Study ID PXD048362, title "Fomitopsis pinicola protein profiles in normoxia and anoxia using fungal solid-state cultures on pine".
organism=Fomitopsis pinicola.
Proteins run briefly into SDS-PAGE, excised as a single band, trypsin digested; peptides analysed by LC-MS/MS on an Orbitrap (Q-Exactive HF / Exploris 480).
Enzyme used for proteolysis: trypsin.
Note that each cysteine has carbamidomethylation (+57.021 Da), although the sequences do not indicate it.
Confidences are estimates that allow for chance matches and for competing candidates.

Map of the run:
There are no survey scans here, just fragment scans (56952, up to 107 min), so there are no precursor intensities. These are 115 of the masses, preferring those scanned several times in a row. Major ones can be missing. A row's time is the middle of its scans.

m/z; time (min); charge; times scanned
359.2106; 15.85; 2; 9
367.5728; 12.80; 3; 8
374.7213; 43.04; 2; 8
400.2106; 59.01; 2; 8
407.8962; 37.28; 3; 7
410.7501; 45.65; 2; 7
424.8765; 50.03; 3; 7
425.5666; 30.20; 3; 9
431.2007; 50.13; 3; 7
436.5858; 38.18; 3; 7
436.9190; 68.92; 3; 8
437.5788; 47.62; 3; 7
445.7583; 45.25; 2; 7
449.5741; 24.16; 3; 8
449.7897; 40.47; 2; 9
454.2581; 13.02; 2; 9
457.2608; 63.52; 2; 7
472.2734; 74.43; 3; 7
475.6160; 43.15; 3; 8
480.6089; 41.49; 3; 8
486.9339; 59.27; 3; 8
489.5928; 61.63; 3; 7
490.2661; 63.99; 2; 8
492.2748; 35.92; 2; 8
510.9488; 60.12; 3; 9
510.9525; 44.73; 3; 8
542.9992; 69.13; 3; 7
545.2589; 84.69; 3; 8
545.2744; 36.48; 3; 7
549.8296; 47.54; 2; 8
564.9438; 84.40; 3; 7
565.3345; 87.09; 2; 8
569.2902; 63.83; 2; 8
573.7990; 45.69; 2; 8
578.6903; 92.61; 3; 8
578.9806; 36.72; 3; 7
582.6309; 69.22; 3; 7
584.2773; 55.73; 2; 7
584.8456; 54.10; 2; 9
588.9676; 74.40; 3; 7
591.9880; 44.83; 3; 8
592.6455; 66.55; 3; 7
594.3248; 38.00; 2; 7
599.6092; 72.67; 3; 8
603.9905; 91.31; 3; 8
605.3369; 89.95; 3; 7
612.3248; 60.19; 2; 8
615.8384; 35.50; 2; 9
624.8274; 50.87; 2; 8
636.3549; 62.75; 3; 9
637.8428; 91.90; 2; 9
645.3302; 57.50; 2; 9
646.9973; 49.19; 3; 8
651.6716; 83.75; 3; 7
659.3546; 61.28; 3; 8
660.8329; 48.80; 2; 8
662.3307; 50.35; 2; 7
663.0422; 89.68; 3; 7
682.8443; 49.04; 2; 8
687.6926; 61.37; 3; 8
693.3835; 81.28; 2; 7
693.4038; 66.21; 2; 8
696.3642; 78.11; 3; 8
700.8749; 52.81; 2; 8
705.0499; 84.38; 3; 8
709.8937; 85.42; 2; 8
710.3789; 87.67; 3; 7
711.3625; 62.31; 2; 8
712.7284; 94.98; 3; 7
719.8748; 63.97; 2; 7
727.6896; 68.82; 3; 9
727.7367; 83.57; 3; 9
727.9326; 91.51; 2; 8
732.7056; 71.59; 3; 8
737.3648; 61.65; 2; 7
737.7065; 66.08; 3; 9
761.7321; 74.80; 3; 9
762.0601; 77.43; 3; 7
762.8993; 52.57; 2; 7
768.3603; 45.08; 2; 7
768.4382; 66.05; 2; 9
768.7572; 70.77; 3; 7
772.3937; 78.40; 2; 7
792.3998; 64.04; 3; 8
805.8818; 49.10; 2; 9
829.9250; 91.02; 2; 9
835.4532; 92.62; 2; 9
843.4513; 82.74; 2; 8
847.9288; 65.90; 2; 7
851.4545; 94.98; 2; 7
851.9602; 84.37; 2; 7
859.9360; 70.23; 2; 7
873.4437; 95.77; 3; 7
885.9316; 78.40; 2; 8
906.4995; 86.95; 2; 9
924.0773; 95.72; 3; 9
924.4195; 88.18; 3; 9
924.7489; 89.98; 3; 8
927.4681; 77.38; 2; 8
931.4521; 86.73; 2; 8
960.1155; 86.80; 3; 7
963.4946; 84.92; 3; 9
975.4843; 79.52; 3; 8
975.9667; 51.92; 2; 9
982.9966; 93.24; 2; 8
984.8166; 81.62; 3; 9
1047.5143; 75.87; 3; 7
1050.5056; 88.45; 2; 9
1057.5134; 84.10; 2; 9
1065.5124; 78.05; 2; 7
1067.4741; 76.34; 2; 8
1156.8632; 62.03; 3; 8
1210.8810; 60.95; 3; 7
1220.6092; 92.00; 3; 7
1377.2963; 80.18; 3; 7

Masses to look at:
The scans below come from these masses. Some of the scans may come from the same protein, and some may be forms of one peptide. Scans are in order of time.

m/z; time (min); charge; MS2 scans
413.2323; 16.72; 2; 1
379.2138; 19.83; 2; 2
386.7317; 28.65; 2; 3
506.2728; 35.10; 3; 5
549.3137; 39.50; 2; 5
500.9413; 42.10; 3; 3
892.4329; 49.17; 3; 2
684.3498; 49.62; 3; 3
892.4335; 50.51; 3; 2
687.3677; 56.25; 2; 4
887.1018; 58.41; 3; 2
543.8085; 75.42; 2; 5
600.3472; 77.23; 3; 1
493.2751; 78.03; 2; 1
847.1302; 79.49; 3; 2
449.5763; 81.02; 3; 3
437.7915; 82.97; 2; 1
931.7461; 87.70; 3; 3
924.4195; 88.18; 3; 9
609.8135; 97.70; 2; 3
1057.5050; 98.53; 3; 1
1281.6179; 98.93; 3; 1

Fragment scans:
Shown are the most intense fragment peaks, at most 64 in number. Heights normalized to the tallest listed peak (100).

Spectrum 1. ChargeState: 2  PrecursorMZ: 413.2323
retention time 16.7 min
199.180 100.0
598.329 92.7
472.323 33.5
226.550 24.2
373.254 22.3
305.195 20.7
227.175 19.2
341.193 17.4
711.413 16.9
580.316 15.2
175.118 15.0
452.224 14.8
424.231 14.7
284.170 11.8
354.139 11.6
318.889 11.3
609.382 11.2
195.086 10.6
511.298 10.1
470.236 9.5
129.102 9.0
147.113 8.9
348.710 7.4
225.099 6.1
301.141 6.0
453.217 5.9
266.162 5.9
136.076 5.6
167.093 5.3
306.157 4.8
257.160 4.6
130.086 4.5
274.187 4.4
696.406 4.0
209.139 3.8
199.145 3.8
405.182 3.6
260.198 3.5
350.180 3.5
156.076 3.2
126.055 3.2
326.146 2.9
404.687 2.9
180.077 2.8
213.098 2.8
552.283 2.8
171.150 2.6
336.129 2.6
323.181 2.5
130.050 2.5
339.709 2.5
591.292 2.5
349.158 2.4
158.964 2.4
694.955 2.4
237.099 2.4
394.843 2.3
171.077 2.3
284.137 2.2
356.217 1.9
Ranking:
1. [Acetyl]-SSHVVVR: confident, 99%
From: Peptidase A1 domain-containing protein (FOMPIDRAFT_60461, S8FDJ0, Fomitopsis schrenkii)
Fragment assignments: 130.050 [b1]; 175.118 [y1]; 257.160 [y2-NH3]; 274.187 [y2]; 305.195 [y5(2+)]; 326.146 [a3]; 336.129 [b3-H2O]; 348.710 [y6(2+)]; 354.139 [b3]; 373.254 [y3]; 472.323 [y4]; 609.382 [y5]

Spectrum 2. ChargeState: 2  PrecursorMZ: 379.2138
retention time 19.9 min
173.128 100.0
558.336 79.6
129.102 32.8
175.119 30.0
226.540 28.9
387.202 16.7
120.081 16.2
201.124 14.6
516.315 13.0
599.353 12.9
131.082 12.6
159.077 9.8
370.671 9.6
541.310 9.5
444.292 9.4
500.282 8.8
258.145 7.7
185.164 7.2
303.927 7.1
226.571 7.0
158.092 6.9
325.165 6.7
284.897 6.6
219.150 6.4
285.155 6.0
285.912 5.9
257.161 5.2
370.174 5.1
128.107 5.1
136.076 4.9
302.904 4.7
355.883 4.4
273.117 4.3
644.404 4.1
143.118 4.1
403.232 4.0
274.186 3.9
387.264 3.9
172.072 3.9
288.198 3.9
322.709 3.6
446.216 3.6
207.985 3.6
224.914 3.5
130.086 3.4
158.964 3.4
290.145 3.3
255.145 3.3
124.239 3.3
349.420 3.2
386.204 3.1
Ranking:
1. SAVLPDR: likely, 75%
2. something else: unlikely, 25%
From: malate synthase (FOMPIDRAFT_1021806, S8FTN2, Fomitopsis schrenkii), if the peptide is right
Fragment assignments: 131.082 [a2]; 158.092 [y1-NH3]; 159.077 [b2]; 175.119 [y1]; 258.145 [b3]; 273.117 [y2-NH3]; 290.145 [y2]; 370.174 [y3-NH3]; 387.202 [y3]; 500.282 [y4]; 599.353 [y5]

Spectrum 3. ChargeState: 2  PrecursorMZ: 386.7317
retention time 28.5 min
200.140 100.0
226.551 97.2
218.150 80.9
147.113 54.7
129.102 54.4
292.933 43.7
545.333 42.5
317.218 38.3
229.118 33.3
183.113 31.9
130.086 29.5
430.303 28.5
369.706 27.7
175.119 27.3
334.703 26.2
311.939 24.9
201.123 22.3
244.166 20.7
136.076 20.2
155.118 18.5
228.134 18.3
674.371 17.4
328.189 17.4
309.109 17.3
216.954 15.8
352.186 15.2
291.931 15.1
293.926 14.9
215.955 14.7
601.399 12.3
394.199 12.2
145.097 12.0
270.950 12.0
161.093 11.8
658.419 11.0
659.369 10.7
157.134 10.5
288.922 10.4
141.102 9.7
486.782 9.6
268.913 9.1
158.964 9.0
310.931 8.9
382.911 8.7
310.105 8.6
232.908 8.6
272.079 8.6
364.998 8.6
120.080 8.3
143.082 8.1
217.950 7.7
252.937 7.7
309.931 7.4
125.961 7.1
Ranking:
1. NLDIVAK: confident, 99%
From: malate synthase (FOMPIDRAFT_1021806, S8FTN2, Fomitopsis schrenkii)
Fragment assignments: 129.102 [y1-H2O]; 130.086 [y1-NH3]; 147.113 [y1]; 200.140 [a2]; 201.123 [y2-NH3]; 218.150 [y2]; 228.134 [b2]; 317.218 [y3]; 328.189 [internal DIV]; 430.303 [y4]; 545.333 [y5]; 658.419 [y6]

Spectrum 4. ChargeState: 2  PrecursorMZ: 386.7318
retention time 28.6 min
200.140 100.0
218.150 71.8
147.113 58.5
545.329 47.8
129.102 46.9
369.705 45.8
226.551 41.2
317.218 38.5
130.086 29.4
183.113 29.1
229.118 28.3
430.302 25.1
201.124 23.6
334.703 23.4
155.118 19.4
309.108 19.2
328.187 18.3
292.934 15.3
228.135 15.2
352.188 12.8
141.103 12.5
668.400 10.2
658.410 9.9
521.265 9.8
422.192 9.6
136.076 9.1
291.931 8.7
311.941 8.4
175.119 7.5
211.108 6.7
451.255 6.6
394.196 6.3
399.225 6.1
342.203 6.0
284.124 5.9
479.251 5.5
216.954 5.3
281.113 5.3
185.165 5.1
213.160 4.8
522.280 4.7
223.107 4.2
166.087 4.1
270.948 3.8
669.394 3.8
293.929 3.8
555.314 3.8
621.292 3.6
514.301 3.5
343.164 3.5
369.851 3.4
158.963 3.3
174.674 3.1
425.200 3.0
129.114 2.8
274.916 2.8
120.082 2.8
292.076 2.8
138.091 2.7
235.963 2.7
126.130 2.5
Same precursor as scan 3 and at about the same time. Shared peaks include scan 3's b2, y1, y2, y3, y4, y5 and y6.
Ranking:
1. NLDIVAK: confident, 99%
From: malate synthase (FOMPIDRAFT_1021806, S8FTN2, Fomitopsis schrenkii)
Fragment assignments: 129.102 [y1-H2O]; 130.086 [y1-NH3]; 147.113 [y1]; 185.165 [internal IV-CO]; 200.140 [a2]; 201.124 [y2-NH3]; 211.108 [b2-NH3]; 213.160 [internal IV]; 218.150 [y2]; 228.135 [b2]; 229.118 [internal LD]; 317.218 [y3]; 328.187 [internal DIV]; 342.203 [internal LDI]; 343.164 [b3]; 399.225 [internal DIVA]; 430.302 [y4]; 545.329 [y5]; 555.314 [b5]; 658.410 [y6]

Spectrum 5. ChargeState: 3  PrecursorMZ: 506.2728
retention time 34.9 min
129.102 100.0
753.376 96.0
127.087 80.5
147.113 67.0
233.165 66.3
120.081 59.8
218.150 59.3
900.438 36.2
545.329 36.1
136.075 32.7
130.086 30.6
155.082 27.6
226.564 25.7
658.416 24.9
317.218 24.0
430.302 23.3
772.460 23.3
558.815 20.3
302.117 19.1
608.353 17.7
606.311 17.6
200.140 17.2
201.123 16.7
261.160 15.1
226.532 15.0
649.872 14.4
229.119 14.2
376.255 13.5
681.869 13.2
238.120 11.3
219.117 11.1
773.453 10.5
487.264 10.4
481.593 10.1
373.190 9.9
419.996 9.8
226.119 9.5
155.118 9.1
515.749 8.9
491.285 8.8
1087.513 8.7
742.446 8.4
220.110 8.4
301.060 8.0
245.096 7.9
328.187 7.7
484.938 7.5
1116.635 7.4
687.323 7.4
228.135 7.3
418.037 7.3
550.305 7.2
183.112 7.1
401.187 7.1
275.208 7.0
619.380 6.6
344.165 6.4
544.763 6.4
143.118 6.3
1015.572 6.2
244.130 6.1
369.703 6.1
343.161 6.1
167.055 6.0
Compared with scan 4, this peptide measures about 744.35 Da heavier. Shared peaks include that scan's y1, y2, y3, y4, y5 and y6. Shifted by that mass: that scan's b3 to 1087.513 (b10 here).
Ranking:
1. GPM[Oxidation]VTDKNLDIVAK: likely, 80%
2. GPM[Oxidation]VSEKNLDIVAK: unlikely, 20%
From: malate synthase (FOMPIDRAFT_1021806, S8FTN2, Fomitopsis schrenkii), if the peptide is right
Fragment assignments for the leading candidate: 127.087 [a2]; 129.102 [y1-H2O]; 130.086 [y1-NH3]; 147.113 [y1]; 155.082 [b2]; 200.140 [y2-H2O]; 201.123 [y2-NH3]; 218.150 [y2]; 228.135 [internal NL]; 229.119 [internal LD]; 238.120 [b3-CH4SO]; 244.130 [internal DK]; 245.096 [internal PM[Oxidation]]; 302.117 [b3]; 317.218 [y3]; 328.187 [internal DIV]; 343.161 [internal NLD]; 344.165 [internal PM[Oxidation]V]; 373.190 [a4]; 401.187 [b4]; 430.302 [y4]; 484.938 [parent-CH4SO(3+)]; 487.264 [y13(3+)]; 545.329 [y5]; 550.305 [y10-NH3(2+)]; 558.815 [y10(2+)]; 608.353 [y11(2+)]; 649.872 [y12-CH4SO(2+)]; 658.416 [y6]; 681.869 [y12(2+)]; 772.460 [y7]; 1015.572 [y9]; 1087.513 [b10]; 1116.635 [y10]
Another precursor seems to contribute: LFFDDTKK/2 at m/z 507.27, with 261.160 [b2]; 275.208 [y2]; 376.255 [y3]; 491.285 [y4]; 606.311 [y5]; 753.376 [y6]

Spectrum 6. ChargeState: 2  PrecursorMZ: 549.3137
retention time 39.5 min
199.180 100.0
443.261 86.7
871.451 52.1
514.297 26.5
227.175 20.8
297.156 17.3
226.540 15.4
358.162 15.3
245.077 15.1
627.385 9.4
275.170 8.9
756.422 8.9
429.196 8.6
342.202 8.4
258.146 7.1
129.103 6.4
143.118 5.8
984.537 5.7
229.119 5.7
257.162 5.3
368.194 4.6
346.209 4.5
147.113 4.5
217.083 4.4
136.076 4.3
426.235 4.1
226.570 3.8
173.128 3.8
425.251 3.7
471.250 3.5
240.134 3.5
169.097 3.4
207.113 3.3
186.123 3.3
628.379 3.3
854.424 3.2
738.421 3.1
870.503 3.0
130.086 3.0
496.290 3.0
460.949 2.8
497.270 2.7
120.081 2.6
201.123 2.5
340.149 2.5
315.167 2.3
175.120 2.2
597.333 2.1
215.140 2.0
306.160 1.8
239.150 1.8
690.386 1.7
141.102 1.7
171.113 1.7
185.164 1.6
Ranking:
1. LIDELAPAQK: confident, 99%
From: malate synthase (FOMPIDRAFT_1021806, S8FTN2, Fomitopsis schrenkii)
Fragment assignments: 129.103 [y1-H2O]; 130.086 [y1-NH3]; 141.102 [internal AP-CO]; 147.113 [y1]; 169.097 [internal AP]; 199.180 [a2]; 201.123 [internal ID-CO]; 217.083 [internal DE-CO]; 227.175 [b2]; 229.119 [internal ID]; 240.134 [internal APA]; 245.077 [internal DE]; 257.162 [y2-H2O]; 258.146 [y2-NH3]; 275.170 [y2]; 297.156 [internal PAQ]; 340.149 [internal IDE-H2O]; 342.202 [b3]; 346.209 [y3]; 358.162 [internal IDE]; 368.194 [internal APAQ]; 425.251 [y4-H2O]; 426.235 [y4-NH3]; 429.196 [internal DELA]; 443.261 [y4]; 471.250 [b4]; 497.270 [y5-NH3]; 514.297 [y5]; 627.385 [y6]; 738.421 [y7-H2O]; 756.422 [y7]; 854.424 [y8-NH3]; 871.451 [y8]; 984.537 [y9]

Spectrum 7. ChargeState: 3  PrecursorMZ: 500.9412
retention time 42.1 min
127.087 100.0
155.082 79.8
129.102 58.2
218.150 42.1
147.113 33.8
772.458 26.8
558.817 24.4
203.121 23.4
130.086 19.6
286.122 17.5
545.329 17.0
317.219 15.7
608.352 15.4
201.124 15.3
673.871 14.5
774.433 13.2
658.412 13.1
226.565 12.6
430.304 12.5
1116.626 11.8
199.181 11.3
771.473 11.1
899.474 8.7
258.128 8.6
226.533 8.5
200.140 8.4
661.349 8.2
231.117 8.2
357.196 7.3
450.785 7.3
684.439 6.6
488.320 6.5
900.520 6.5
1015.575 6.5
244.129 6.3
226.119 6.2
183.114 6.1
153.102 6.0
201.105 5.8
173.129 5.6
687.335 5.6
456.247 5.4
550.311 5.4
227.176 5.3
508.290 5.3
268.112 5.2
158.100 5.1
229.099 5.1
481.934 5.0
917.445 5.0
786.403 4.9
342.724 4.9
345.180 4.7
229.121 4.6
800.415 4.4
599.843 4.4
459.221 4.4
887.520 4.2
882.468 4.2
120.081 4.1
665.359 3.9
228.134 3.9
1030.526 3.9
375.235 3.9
Compared with scan 4, the neutral mass is about 728.35 Da heavier. Recurring here: that scan's y1, y2, y3, y4, y5 and y6.
Ranking:
1. GPMVTDKNLDIVAK: probable, 95%
From: malate synthase (FOMPIDRAFT_1021806, S8FTN2, Fomitopsis schrenkii)
Fragment assignments: 127.087 [a2]; 129.102 [y1-H2O]; 130.086 [y1-NH3]; 147.113 [y1]; 155.082 [b2]; 200.140 [y2-H2O]; 201.105 [internal PM-CO]; 201.124 [y2-NH3]; 203.121 [internal MV-CO]; 218.150 [y2]; 228.134 [internal NL]; 229.099 [internal PM]; 231.117 [internal MV]; 244.129 [internal DK]; 258.128 [a3]; 268.112 [b3-H2O]; 286.122 [b3]; 317.219 [y3]; 430.304 [y4]; 450.785 [y8(2+)]; 456.247 [internal NLDI]; 459.221 [internal TDKN]; 481.934 [y13(3+)]; 508.290 [y9(2+)]; 545.329 [y5]; 558.817 [y10(2+)]; 599.843 [y11-NH3(2+)]; 608.352 [y11(2+)]; 658.412 [y6]; 665.359 [y12-NH3(2+)]; 673.871 [y12(2+)]; 772.458 [y7]; 1015.575 [y9]; 1116.626 [y10]
Another precursor seems to contribute: EVSPVLISR/2 at m/z 500.30, with 375.235 [y3]; 488.320 [y4]; 684.439 [y6]; 771.473 [y7]

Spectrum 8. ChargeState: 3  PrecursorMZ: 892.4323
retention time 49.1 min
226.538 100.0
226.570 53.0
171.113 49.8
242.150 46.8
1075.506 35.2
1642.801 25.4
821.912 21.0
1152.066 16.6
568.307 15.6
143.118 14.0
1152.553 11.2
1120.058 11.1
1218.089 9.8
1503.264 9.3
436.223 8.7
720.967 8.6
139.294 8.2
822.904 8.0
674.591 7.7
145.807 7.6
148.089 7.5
Ranking: not identified

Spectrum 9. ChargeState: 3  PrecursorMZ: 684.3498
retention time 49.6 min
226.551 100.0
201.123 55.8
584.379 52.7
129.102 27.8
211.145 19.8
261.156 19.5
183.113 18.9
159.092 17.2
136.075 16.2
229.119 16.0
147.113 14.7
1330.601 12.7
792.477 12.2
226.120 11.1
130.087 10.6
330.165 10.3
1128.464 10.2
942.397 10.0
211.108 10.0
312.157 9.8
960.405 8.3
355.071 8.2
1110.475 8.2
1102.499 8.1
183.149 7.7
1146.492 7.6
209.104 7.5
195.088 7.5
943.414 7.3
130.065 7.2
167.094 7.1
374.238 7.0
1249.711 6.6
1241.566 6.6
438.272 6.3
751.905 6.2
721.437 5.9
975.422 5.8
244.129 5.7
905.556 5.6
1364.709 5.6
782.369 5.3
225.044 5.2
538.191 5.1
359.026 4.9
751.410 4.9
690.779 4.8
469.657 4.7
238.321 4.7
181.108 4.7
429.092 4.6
Ranking:
1. EVTYGHDGTWIAHPLINK: confident, 99%
From: malate synthase (FOMPIDRAFT_1021806, S8FTN2, Fomitopsis schrenkii)
Fragment assignments: 129.102 [y1-H2O]; 130.087 [y1-NH3]; 136.075 [immonium Y]; 147.113 [y1]; 159.092 [immonium W]; 167.094 [internal GH-CO]; 181.108 [internal AH-CO]; 183.149 [internal PL-CO]; 195.088 [internal GH]; 201.123 [a2]; 209.104 [internal AH]; 211.108 [b2-H2O]; 211.145 [internal PL]; 229.119 [b2]; 244.129 [y2-NH3]; 261.156 [y2]; 312.157 [b3-H2O]; 330.165 [b3]; 374.238 [y3]; 438.272 [internal PLIN]; 584.379 [y5]; 721.437 [y6]; 751.410 [y13(2+)]; 792.477 [y7]; 905.556 [y8]; 942.397 [b9-H2O]; 960.405 [b9]; 1128.464 [b10-H2O]; 1146.492 [b10]; 1241.566 [b11-H2O]; 1249.711 [y11]; 1330.601 [b12]; 1364.709 [y12]

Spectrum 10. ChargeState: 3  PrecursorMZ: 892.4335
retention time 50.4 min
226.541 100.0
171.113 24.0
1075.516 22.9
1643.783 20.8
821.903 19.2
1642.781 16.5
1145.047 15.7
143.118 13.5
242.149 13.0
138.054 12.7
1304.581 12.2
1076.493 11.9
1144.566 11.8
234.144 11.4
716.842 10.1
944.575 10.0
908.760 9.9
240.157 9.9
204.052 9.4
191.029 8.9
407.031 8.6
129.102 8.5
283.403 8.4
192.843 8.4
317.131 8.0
Ranking: unassigned

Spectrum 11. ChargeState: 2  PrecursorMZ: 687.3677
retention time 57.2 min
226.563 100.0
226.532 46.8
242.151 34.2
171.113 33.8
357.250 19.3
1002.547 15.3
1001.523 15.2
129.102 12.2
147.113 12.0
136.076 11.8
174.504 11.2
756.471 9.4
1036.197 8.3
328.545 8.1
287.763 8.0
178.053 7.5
Ranking:
1. VAAMGGMSAQIPIK: probable, 90%
From: malate synthase (FOMPIDRAFT_1021806, S8FTN2, Fomitopsis schrenkii)
Fragment assignments: 129.102 [y1-H2O]; 147.113 [y1]; 171.113 [b2]; 242.151 [b3]; 357.250 [y3]

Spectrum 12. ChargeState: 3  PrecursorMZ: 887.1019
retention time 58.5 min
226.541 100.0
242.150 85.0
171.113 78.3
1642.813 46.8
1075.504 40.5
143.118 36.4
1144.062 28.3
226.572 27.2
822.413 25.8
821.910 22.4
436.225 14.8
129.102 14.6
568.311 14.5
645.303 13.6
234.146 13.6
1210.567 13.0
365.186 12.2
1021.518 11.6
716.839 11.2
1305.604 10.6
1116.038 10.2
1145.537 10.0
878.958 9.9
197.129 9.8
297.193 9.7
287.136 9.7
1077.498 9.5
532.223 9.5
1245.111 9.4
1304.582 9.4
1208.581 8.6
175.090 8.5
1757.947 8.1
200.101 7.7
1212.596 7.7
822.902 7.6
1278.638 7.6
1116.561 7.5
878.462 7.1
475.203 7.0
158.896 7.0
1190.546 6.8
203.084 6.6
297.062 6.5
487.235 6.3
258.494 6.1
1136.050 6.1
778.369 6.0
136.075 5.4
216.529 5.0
Ranking: unidentified

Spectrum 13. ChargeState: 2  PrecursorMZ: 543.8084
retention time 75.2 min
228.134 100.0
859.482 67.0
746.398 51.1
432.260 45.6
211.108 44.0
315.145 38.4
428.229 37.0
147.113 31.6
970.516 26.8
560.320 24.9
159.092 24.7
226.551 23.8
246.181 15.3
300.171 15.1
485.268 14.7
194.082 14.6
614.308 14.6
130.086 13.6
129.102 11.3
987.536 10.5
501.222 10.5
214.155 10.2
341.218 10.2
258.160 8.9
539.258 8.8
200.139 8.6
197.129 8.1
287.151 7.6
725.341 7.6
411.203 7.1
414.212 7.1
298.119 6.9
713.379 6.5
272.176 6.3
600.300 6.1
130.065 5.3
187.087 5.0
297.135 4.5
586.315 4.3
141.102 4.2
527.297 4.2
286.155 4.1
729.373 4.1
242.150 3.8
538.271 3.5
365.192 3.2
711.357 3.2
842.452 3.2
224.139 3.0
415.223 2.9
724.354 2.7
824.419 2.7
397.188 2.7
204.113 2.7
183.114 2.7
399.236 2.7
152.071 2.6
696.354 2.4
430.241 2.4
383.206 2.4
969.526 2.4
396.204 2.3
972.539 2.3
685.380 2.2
Ranking:
1. VQLWQWVK: confident, 99%
From: malate synthase (FOMPIDRAFT_1021806, S8FTN2, Fomitopsis schrenkii)
Fragment assignments: 129.102 [y1-H2O]; 130.086 [y1-NH3]; 147.113 [y1]; 159.092 [immonium W]; 200.139 [a2]; 211.108 [b2-NH3]; 214.155 [internal QL-CO]; 228.134 [b2]; 242.150 [internal QL]; 246.181 [y2]; 258.160 [internal WV-CO]; 272.176 [internal LW-CO]; 286.155 [internal WV]; 287.151 [internal WQ-CO]; 300.171 [internal LW]; 315.145 [internal WQ]; 341.218 [b3]; 365.192 [y5-NH3(2+)]; 414.212 [internal QWV]; 428.229 [internal QLW]; 430.241 [y6(2+)]; 432.260 [y3]; 501.222 [internal WQW]; 527.297 [b4]; 560.320 [y4]; 614.308 [internal LWQW]; 729.373 [y5-NH3]; 746.398 [y5]; 842.452 [y6-NH3]; 859.482 [y6]; 970.516 [y7-NH3]; 987.536 [y7]

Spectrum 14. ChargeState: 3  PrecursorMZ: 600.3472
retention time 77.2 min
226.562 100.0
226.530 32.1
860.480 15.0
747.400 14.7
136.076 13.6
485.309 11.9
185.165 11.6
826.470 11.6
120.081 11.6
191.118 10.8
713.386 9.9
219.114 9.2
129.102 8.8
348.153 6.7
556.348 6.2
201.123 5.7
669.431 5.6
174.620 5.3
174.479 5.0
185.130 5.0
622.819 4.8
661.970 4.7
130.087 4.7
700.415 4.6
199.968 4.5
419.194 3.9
Ranking:
1. DLKIENILISQTGNIK: probable, 90%
From: non-specific serine/threonine protein kinase (FOMPIDRAFT_1025177, S8F5H6, Fomitopsis schrenkii)
Fragment assignments: 129.102 [y1-H2O]; 130.087 [y1-NH3]; 201.123 [a2]; 713.386 [b6]; 747.400 [y7]; 826.470 [b7]; 860.480 [y8]

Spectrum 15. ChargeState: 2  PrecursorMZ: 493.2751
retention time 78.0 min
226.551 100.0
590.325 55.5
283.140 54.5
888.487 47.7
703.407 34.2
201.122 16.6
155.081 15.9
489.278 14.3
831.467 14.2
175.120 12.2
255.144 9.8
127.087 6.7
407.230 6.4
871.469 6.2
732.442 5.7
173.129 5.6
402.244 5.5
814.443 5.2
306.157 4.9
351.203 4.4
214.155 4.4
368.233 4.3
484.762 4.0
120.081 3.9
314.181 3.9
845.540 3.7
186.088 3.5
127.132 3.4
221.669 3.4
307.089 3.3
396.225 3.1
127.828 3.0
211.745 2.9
Ranking:
1. PGQITSAGVR: confident, 99%
From: malate synthase (FOMPIDRAFT_1021806, S8FTN2, Fomitopsis schrenkii)
Fragment assignments: 127.087 [a2]; 155.081 [b2]; 175.120 [y1]; 186.088 [internal GQ]; 255.144 [a3]; 283.140 [b3]; 314.181 [y3-NH3]; 396.225 [b4]; 402.244 [y4]; 407.230 [y8-H2O(2+)]; 484.762 [parent-NH3(2+)]; 489.278 [y5]; 590.325 [y6]; 703.407 [y7]; 814.443 [y8-NH3]; 831.467 [y8]; 871.469 [y9-NH3]; 888.487 [y9]

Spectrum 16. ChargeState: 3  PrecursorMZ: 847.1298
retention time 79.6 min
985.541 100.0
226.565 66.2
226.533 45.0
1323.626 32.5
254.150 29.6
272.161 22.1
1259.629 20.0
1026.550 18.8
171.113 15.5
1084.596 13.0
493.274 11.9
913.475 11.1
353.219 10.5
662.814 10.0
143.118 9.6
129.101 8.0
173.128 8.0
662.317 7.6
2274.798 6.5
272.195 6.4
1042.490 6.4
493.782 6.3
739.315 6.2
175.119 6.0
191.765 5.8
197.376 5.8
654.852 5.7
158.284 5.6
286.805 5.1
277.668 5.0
Ranking:
1. EDVKIAAADLLSTQVPGQITSAGVR: possible, 60%
2. something else: possible, 40%
From: malate synthase (FOMPIDRAFT_1021806, S8FTN2, Fomitopsis schrenkii), if the peptide is right
Fragment assignments: 175.119 [y1]; 254.150 [internal VPG]; 493.274 [y10(2+)]; 913.475 [b9]; 985.541 [y10]; 1026.550 [b10]; 1084.596 [y11]

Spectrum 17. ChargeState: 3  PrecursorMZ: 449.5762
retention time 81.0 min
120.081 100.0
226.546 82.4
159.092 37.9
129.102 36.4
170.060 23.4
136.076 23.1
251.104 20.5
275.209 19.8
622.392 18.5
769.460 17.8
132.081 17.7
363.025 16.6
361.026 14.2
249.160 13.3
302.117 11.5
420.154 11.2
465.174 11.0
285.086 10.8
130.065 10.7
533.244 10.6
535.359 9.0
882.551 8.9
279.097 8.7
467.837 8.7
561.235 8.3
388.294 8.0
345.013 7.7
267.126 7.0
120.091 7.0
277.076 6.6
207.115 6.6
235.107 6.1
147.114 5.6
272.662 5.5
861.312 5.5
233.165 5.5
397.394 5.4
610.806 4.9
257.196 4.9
Ranking:
1. WDYIFSFIKK: confident, 99%
From: malate synthase (FOMPIDRAFT_1021806, S8FTN2, Fomitopsis schrenkii)
Fragment assignments: 120.081 [immonium F]; 129.102 [y1-H2O]; 136.076 [immonium Y]; 147.114 [y1]; 159.092 [immonium W]; 207.115 [internal FS-CO]; 235.107 [internal FS]; 251.104 [internal DY-CO]; 257.196 [y2-H2O]; 275.209 [y2]; 279.097 [internal DY]; 302.117 [b2]; 388.294 [y3]; 465.174 [b3]; 535.359 [y4]; 622.392 [y5]; 769.460 [y6]; 882.551 [y7]

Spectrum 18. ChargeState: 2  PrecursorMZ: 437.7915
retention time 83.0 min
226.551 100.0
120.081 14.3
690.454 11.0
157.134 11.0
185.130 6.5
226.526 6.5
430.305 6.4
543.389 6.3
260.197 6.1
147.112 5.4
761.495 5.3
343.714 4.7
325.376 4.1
Ranking:
1. LAFLGLLK: confident, 99%
From: FAD/NAD(P)-binding domain-containing protein (DAEQUDRAFT_740753, A0A165M7A7, Daedalea quercina)
Fragment assignments: 120.081 [immonium F]; 147.112 [y1]; 157.134 [a2]; 185.130 [b2]; 260.197 [y2]; 430.305 [y4]; 543.389 [y5]; 690.454 [y6]; 761.495 [y7]

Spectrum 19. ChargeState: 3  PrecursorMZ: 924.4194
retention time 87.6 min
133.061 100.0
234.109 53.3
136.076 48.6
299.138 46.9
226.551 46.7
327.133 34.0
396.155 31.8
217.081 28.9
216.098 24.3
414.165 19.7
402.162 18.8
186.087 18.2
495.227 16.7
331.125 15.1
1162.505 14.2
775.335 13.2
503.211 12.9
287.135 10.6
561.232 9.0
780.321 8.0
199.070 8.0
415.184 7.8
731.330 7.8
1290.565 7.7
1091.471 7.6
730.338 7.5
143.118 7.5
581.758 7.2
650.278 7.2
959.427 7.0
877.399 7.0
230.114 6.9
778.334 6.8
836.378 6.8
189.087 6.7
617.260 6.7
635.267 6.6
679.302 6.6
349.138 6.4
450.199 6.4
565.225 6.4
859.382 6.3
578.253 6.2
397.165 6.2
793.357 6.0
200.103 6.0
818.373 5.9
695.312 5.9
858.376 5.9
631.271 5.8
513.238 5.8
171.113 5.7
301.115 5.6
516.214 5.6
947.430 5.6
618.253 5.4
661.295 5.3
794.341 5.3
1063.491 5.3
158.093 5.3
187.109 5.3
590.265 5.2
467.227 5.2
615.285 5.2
Ranking:
1. YYSVFDTTNAQVGIANTQYTNADTN: probable, 90%
From: Peptidase A1 domain-containing protein (FOMPIDRAFT_60461, S8FDJ0, Fomitopsis schrenkii)
Fragment assignments: 133.061 [y1]; 136.076 [immonium Y]; 143.118 [internal GI-CO]; 158.093 [internal NA-CO]; 171.113 [internal GI]; 186.087 [internal NA]; 187.109 [internal SV]; 200.103 [internal AQ]; 216.098 [y2-H2O]; 217.081 [y2-NH3]; 230.114 [internal TQ]; 234.109 [y2]; 287.135 [internal TNA]; 299.138 [a2]; 301.115 [internal NAD]; 327.133 [b2]; 331.125 [y3-H2O]; 349.138 [y3]; 396.155 [b3-H2O]; 402.162 [y4-H2O]; 414.165 [b3]; 450.199 [internal YTNA]; 495.227 [b4-H2O]; 513.238 [b4]; 516.214 [y5-H2O]; 617.260 [y6-H2O]; 635.267 [y6]; 775.335 [b6]; 780.321 [y7-H2O]; 858.376 [b7-H2O]; 859.382 [b7-H2O M+1]; 959.427 [b8-H2O]; 1091.471 [b9]; 1162.505 [b10]; 1290.565 [b11]

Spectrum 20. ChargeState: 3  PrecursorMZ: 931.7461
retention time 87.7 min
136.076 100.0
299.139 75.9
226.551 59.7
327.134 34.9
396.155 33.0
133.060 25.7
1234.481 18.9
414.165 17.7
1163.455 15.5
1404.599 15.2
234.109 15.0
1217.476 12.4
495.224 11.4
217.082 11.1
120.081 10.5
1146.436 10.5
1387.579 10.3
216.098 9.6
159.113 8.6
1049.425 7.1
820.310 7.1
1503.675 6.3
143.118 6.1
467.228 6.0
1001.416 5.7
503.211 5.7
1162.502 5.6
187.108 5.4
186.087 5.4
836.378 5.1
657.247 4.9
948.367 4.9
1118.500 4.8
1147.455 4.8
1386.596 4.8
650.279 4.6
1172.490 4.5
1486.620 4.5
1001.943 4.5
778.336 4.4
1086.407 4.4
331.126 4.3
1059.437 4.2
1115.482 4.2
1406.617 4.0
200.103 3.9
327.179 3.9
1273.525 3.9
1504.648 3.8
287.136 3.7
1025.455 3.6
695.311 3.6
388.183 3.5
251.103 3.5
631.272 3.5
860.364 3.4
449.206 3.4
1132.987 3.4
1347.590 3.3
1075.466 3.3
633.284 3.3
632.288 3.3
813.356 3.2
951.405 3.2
Against scan 19, this peptide measures about 21.98 Da heavier. The peaks in common include scan 19's b2, b3, b10, y1 and y2. Shifted by that mass: that scan's y6 to 657.247.
Ranking:
1. YYSVFDTTNAQVGIANTQYTNADTN and a sodium ion in place of a proton (+21.982 Da), position not fixed by the fragments: probable, 90%
From: Peptidase A1 domain-containing protein (FOMPIDRAFT_60461, S8FDJ0, Fomitopsis schrenkii)
Fragment assignments: 120.081 [immonium F]; 133.060 [y1]; 136.076 [immonium Y]; 159.113 [internal SV-CO]; 186.087 [internal NA]; 187.108 [internal SV]; 200.103 [internal AQ]; 216.098 [y2-H2O]; 217.082 [y2-NH3]; 234.109 [y2]; 251.103 [internal YS]; 287.136 [internal TNA]; 299.139 [a2]; 327.134 [b2]; 388.183 [internal TTNA]; 396.155 [b3-H2O]; 414.165 [b3]; 449.206 [internal SVFD]; 495.224 [b4-H2O]; 657.247 [y6]; 820.310 [y7]; 948.367 [y8]; 1049.425 [y9]; 1146.436 [y10-NH3]; 1162.502 [b10]; 1163.455 [y10]; 1217.476 [y11-NH3]; 1234.481 [y11]; 1273.525 [b11-NH3]; 1347.590 [y12]; 1386.596 [y13-H2O]; 1387.579 [y13-NH3]; 1404.599 [y13]; 1486.620 [y14-NH3]; 1503.675 [y14]

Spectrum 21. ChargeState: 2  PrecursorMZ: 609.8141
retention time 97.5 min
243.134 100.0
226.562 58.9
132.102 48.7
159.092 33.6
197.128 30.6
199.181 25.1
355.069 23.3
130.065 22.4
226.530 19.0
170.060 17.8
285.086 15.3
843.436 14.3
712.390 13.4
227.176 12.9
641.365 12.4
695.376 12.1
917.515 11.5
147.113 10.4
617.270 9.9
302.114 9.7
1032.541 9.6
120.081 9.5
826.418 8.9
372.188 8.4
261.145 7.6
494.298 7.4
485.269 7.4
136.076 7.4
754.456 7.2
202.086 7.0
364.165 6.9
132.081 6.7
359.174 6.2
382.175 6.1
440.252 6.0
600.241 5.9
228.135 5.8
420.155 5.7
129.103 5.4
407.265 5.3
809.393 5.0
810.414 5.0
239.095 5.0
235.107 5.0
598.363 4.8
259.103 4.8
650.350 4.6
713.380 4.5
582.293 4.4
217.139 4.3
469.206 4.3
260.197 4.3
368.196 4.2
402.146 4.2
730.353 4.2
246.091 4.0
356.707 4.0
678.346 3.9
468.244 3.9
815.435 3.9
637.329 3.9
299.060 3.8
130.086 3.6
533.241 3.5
Relative to scan 17, the neutral mass is about 128.09 Da lighter. The peaks in common include that scan's b2 and y1. Shifted by that mass: that scan's y3 to 260.197 (y2 here), y4 to 407.265 (y3 here), y5 to 494.298 (y4 here), y6 to 641.365 (y5 here), y7 to 754.456 (y6 here).
Ranking:
1. WDYIFSFIK: confident, 99%
From: malate synthase (FOMPIDRAFT_1021806, S8FTN2, Fomitopsis schrenkii)
Fragment assignments: 120.081 [immonium F]; 129.103 [y1-H2O]; 130.086 [y1-NH3]; 136.076 [immonium Y]; 147.113 [y1]; 159.092 [immonium W]; 260.197 [y2]; 302.114 [b2]; 407.265 [y3]; 494.298 [y4]; 641.365 [y5]; 754.456 [y6]; 917.515 [y7]; 1032.541 [y8]

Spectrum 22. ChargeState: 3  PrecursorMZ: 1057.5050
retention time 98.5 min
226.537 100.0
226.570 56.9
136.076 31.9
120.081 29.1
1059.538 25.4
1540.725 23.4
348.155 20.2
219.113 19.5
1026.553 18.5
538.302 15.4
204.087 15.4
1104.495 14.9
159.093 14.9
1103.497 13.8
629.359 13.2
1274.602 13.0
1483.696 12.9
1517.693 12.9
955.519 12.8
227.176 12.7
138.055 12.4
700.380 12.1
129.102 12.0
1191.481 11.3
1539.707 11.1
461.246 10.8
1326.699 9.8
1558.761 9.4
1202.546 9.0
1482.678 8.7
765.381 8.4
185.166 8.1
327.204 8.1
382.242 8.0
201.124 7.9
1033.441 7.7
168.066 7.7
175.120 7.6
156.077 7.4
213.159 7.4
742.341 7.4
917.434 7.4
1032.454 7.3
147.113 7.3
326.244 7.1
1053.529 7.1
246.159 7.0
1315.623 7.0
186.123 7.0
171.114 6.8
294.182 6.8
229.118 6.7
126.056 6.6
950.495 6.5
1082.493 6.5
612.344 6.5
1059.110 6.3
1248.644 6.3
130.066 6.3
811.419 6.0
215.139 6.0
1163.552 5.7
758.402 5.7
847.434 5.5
Ranking:
1. KEWPSEFLTSDLMGYLAVADGCPAAWQK: probable, 90%
From: malate synthase (FOMPIDRAFT_1021806, S8FTN2, Fomitopsis schrenkii)
Fragment assignments: 120.081 [immonium F]; 129.102 [y1-H2O]; 136.076 [immonium Y]; 147.113 [y1]; 159.093 [immonium W]; 700.380 [y6]; 917.434 [y8]; 1032.454 [y9]; 1103.497 [y10]; 1104.495 [y10 M+1]; 1315.623 [y24(2+)]

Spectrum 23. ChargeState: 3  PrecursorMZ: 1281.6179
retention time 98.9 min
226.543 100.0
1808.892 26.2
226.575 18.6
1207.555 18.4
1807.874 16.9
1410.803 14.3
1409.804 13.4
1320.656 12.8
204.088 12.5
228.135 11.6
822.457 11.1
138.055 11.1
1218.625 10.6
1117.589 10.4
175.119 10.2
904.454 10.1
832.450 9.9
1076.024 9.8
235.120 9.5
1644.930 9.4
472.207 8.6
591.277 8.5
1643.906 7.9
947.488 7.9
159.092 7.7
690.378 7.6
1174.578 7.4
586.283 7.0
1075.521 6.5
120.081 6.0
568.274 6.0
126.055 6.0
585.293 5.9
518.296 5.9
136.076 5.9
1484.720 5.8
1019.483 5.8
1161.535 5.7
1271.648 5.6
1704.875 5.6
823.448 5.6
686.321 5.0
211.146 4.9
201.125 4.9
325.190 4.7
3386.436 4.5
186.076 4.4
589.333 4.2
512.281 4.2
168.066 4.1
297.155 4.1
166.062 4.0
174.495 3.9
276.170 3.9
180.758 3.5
Ranking:
1. ENVATALSYSAAWLGGNGCIPLNYLMEDAATAEITR: probable, 90%
From: malate synthase (FOMPIDRAFT_1021806, S8FTN2, Fomitopsis schrenkii)
Fragment assignments: 136.076 [immonium Y]; 159.092 [immonium W]; 175.119 [y1]; 228.135 [internal LGG]; 276.170 [y2]; 325.190 [internal PLN]; 518.296 [y4]; 568.274 [b6-H2O]; 586.283 [b6]; 589.333 [y5]; 690.378 [y6]; 832.450 [y8]; 904.454 [y16(2+)]; 947.488 [y9]; 1019.483 [b10-NH3]; 1161.535 [b12-NH3]; 1207.555 [y11]; 1320.656 [y12]; 1807.874 [y16]; 1808.892 [y16 M+1]

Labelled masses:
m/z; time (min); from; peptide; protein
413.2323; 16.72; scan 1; [Acetyl]-SSHVVVR; Peptidase A1 domain-containing protein (S8FDJ0)
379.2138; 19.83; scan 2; SAVLPDR (uncertain); malate synthase (S8FTN2), if the peptide is right
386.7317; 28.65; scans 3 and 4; NLDIVAK; malate synthase (S8FTN2)
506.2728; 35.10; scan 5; GPM[Oxidation]VTDKNLDIVAK (uncertain); malate synthase (S8FTN2), if the peptide is right
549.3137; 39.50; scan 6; LIDELAPAQK; malate synthase (S8FTN2)
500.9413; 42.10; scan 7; GPMVTDKNLDIVAK; malate synthase (S8FTN2)
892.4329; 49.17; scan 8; unknown; -
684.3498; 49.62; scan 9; EVTYGHDGTWIAHPLINK; malate synthase (S8FTN2)
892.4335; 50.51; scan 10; unknown; -
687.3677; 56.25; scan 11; VAAMGGMSAQIPIK; malate synthase (S8FTN2)
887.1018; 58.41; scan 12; unknown; -
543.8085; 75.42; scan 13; VQLWQWVK; malate synthase (S8FTN2)
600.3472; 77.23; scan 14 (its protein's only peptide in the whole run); DLKIENILISQTGNIK; non-specific serine/threonine protein kinase (S8F5H6) (rests on one peptide)
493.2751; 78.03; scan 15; PGQITSAGVR; malate synthase (S8FTN2)
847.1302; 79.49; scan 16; EDVKIAAADLLSTQVPGQITSAGVR (uncertain); malate synthase (S8FTN2), if the peptide is right
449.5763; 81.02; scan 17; WDYIFSFIKK; malate synthase (S8FTN2)
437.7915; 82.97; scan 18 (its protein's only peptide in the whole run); LAFLGLLK; FAD/NAD(P)-binding domain-containing protein (A0A165M7A7) (rests on one peptide)
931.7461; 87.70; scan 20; YYSVFDTTNAQVGIANTQYTNADTN with a sodium ion in place of a proton (+21.982 Da) (unlocalised); Peptidase A1 domain-containing protein (S8FDJ0)
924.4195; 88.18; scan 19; YYSVFDTTNAQVGIANTQYTNADTN; Peptidase A1 domain-containing protein (S8FDJ0)
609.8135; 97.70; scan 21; WDYIFSFIK; malate synthase (S8FTN2)
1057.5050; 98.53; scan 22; KEWPSEFLTSDLMGYLAVADGCPAAWQK; malate synthase (S8FTN2)
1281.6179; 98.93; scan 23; ENVATALSYSAAWLGGNGCIPLNYLMEDAATAEITR; malate synthase (S8FTN2)

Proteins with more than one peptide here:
- Scans 1, 19 and 20: 2 peptides of Peptidase A1 domain-containing protein (FOMPIDRAFT_60461, S8FDJ0, Fomitopsis schrenkii). These scans cover residues 2-8 and 411-435 of its 435 residues.
- Scans 3, 4, 6, 7, 9, 11, 13, 15, 17, 21, 22 and 23: 11 peptides of malate synthase (FOMPIDRAFT_1021806, S8FTN2, Fomitopsis schrenkii). These scans cover residues 272-281, 319-332, 352-369, 405-458, 478-501 and 509-536 of its 539 residues. Scans 2, 5 and 16 may belong here too.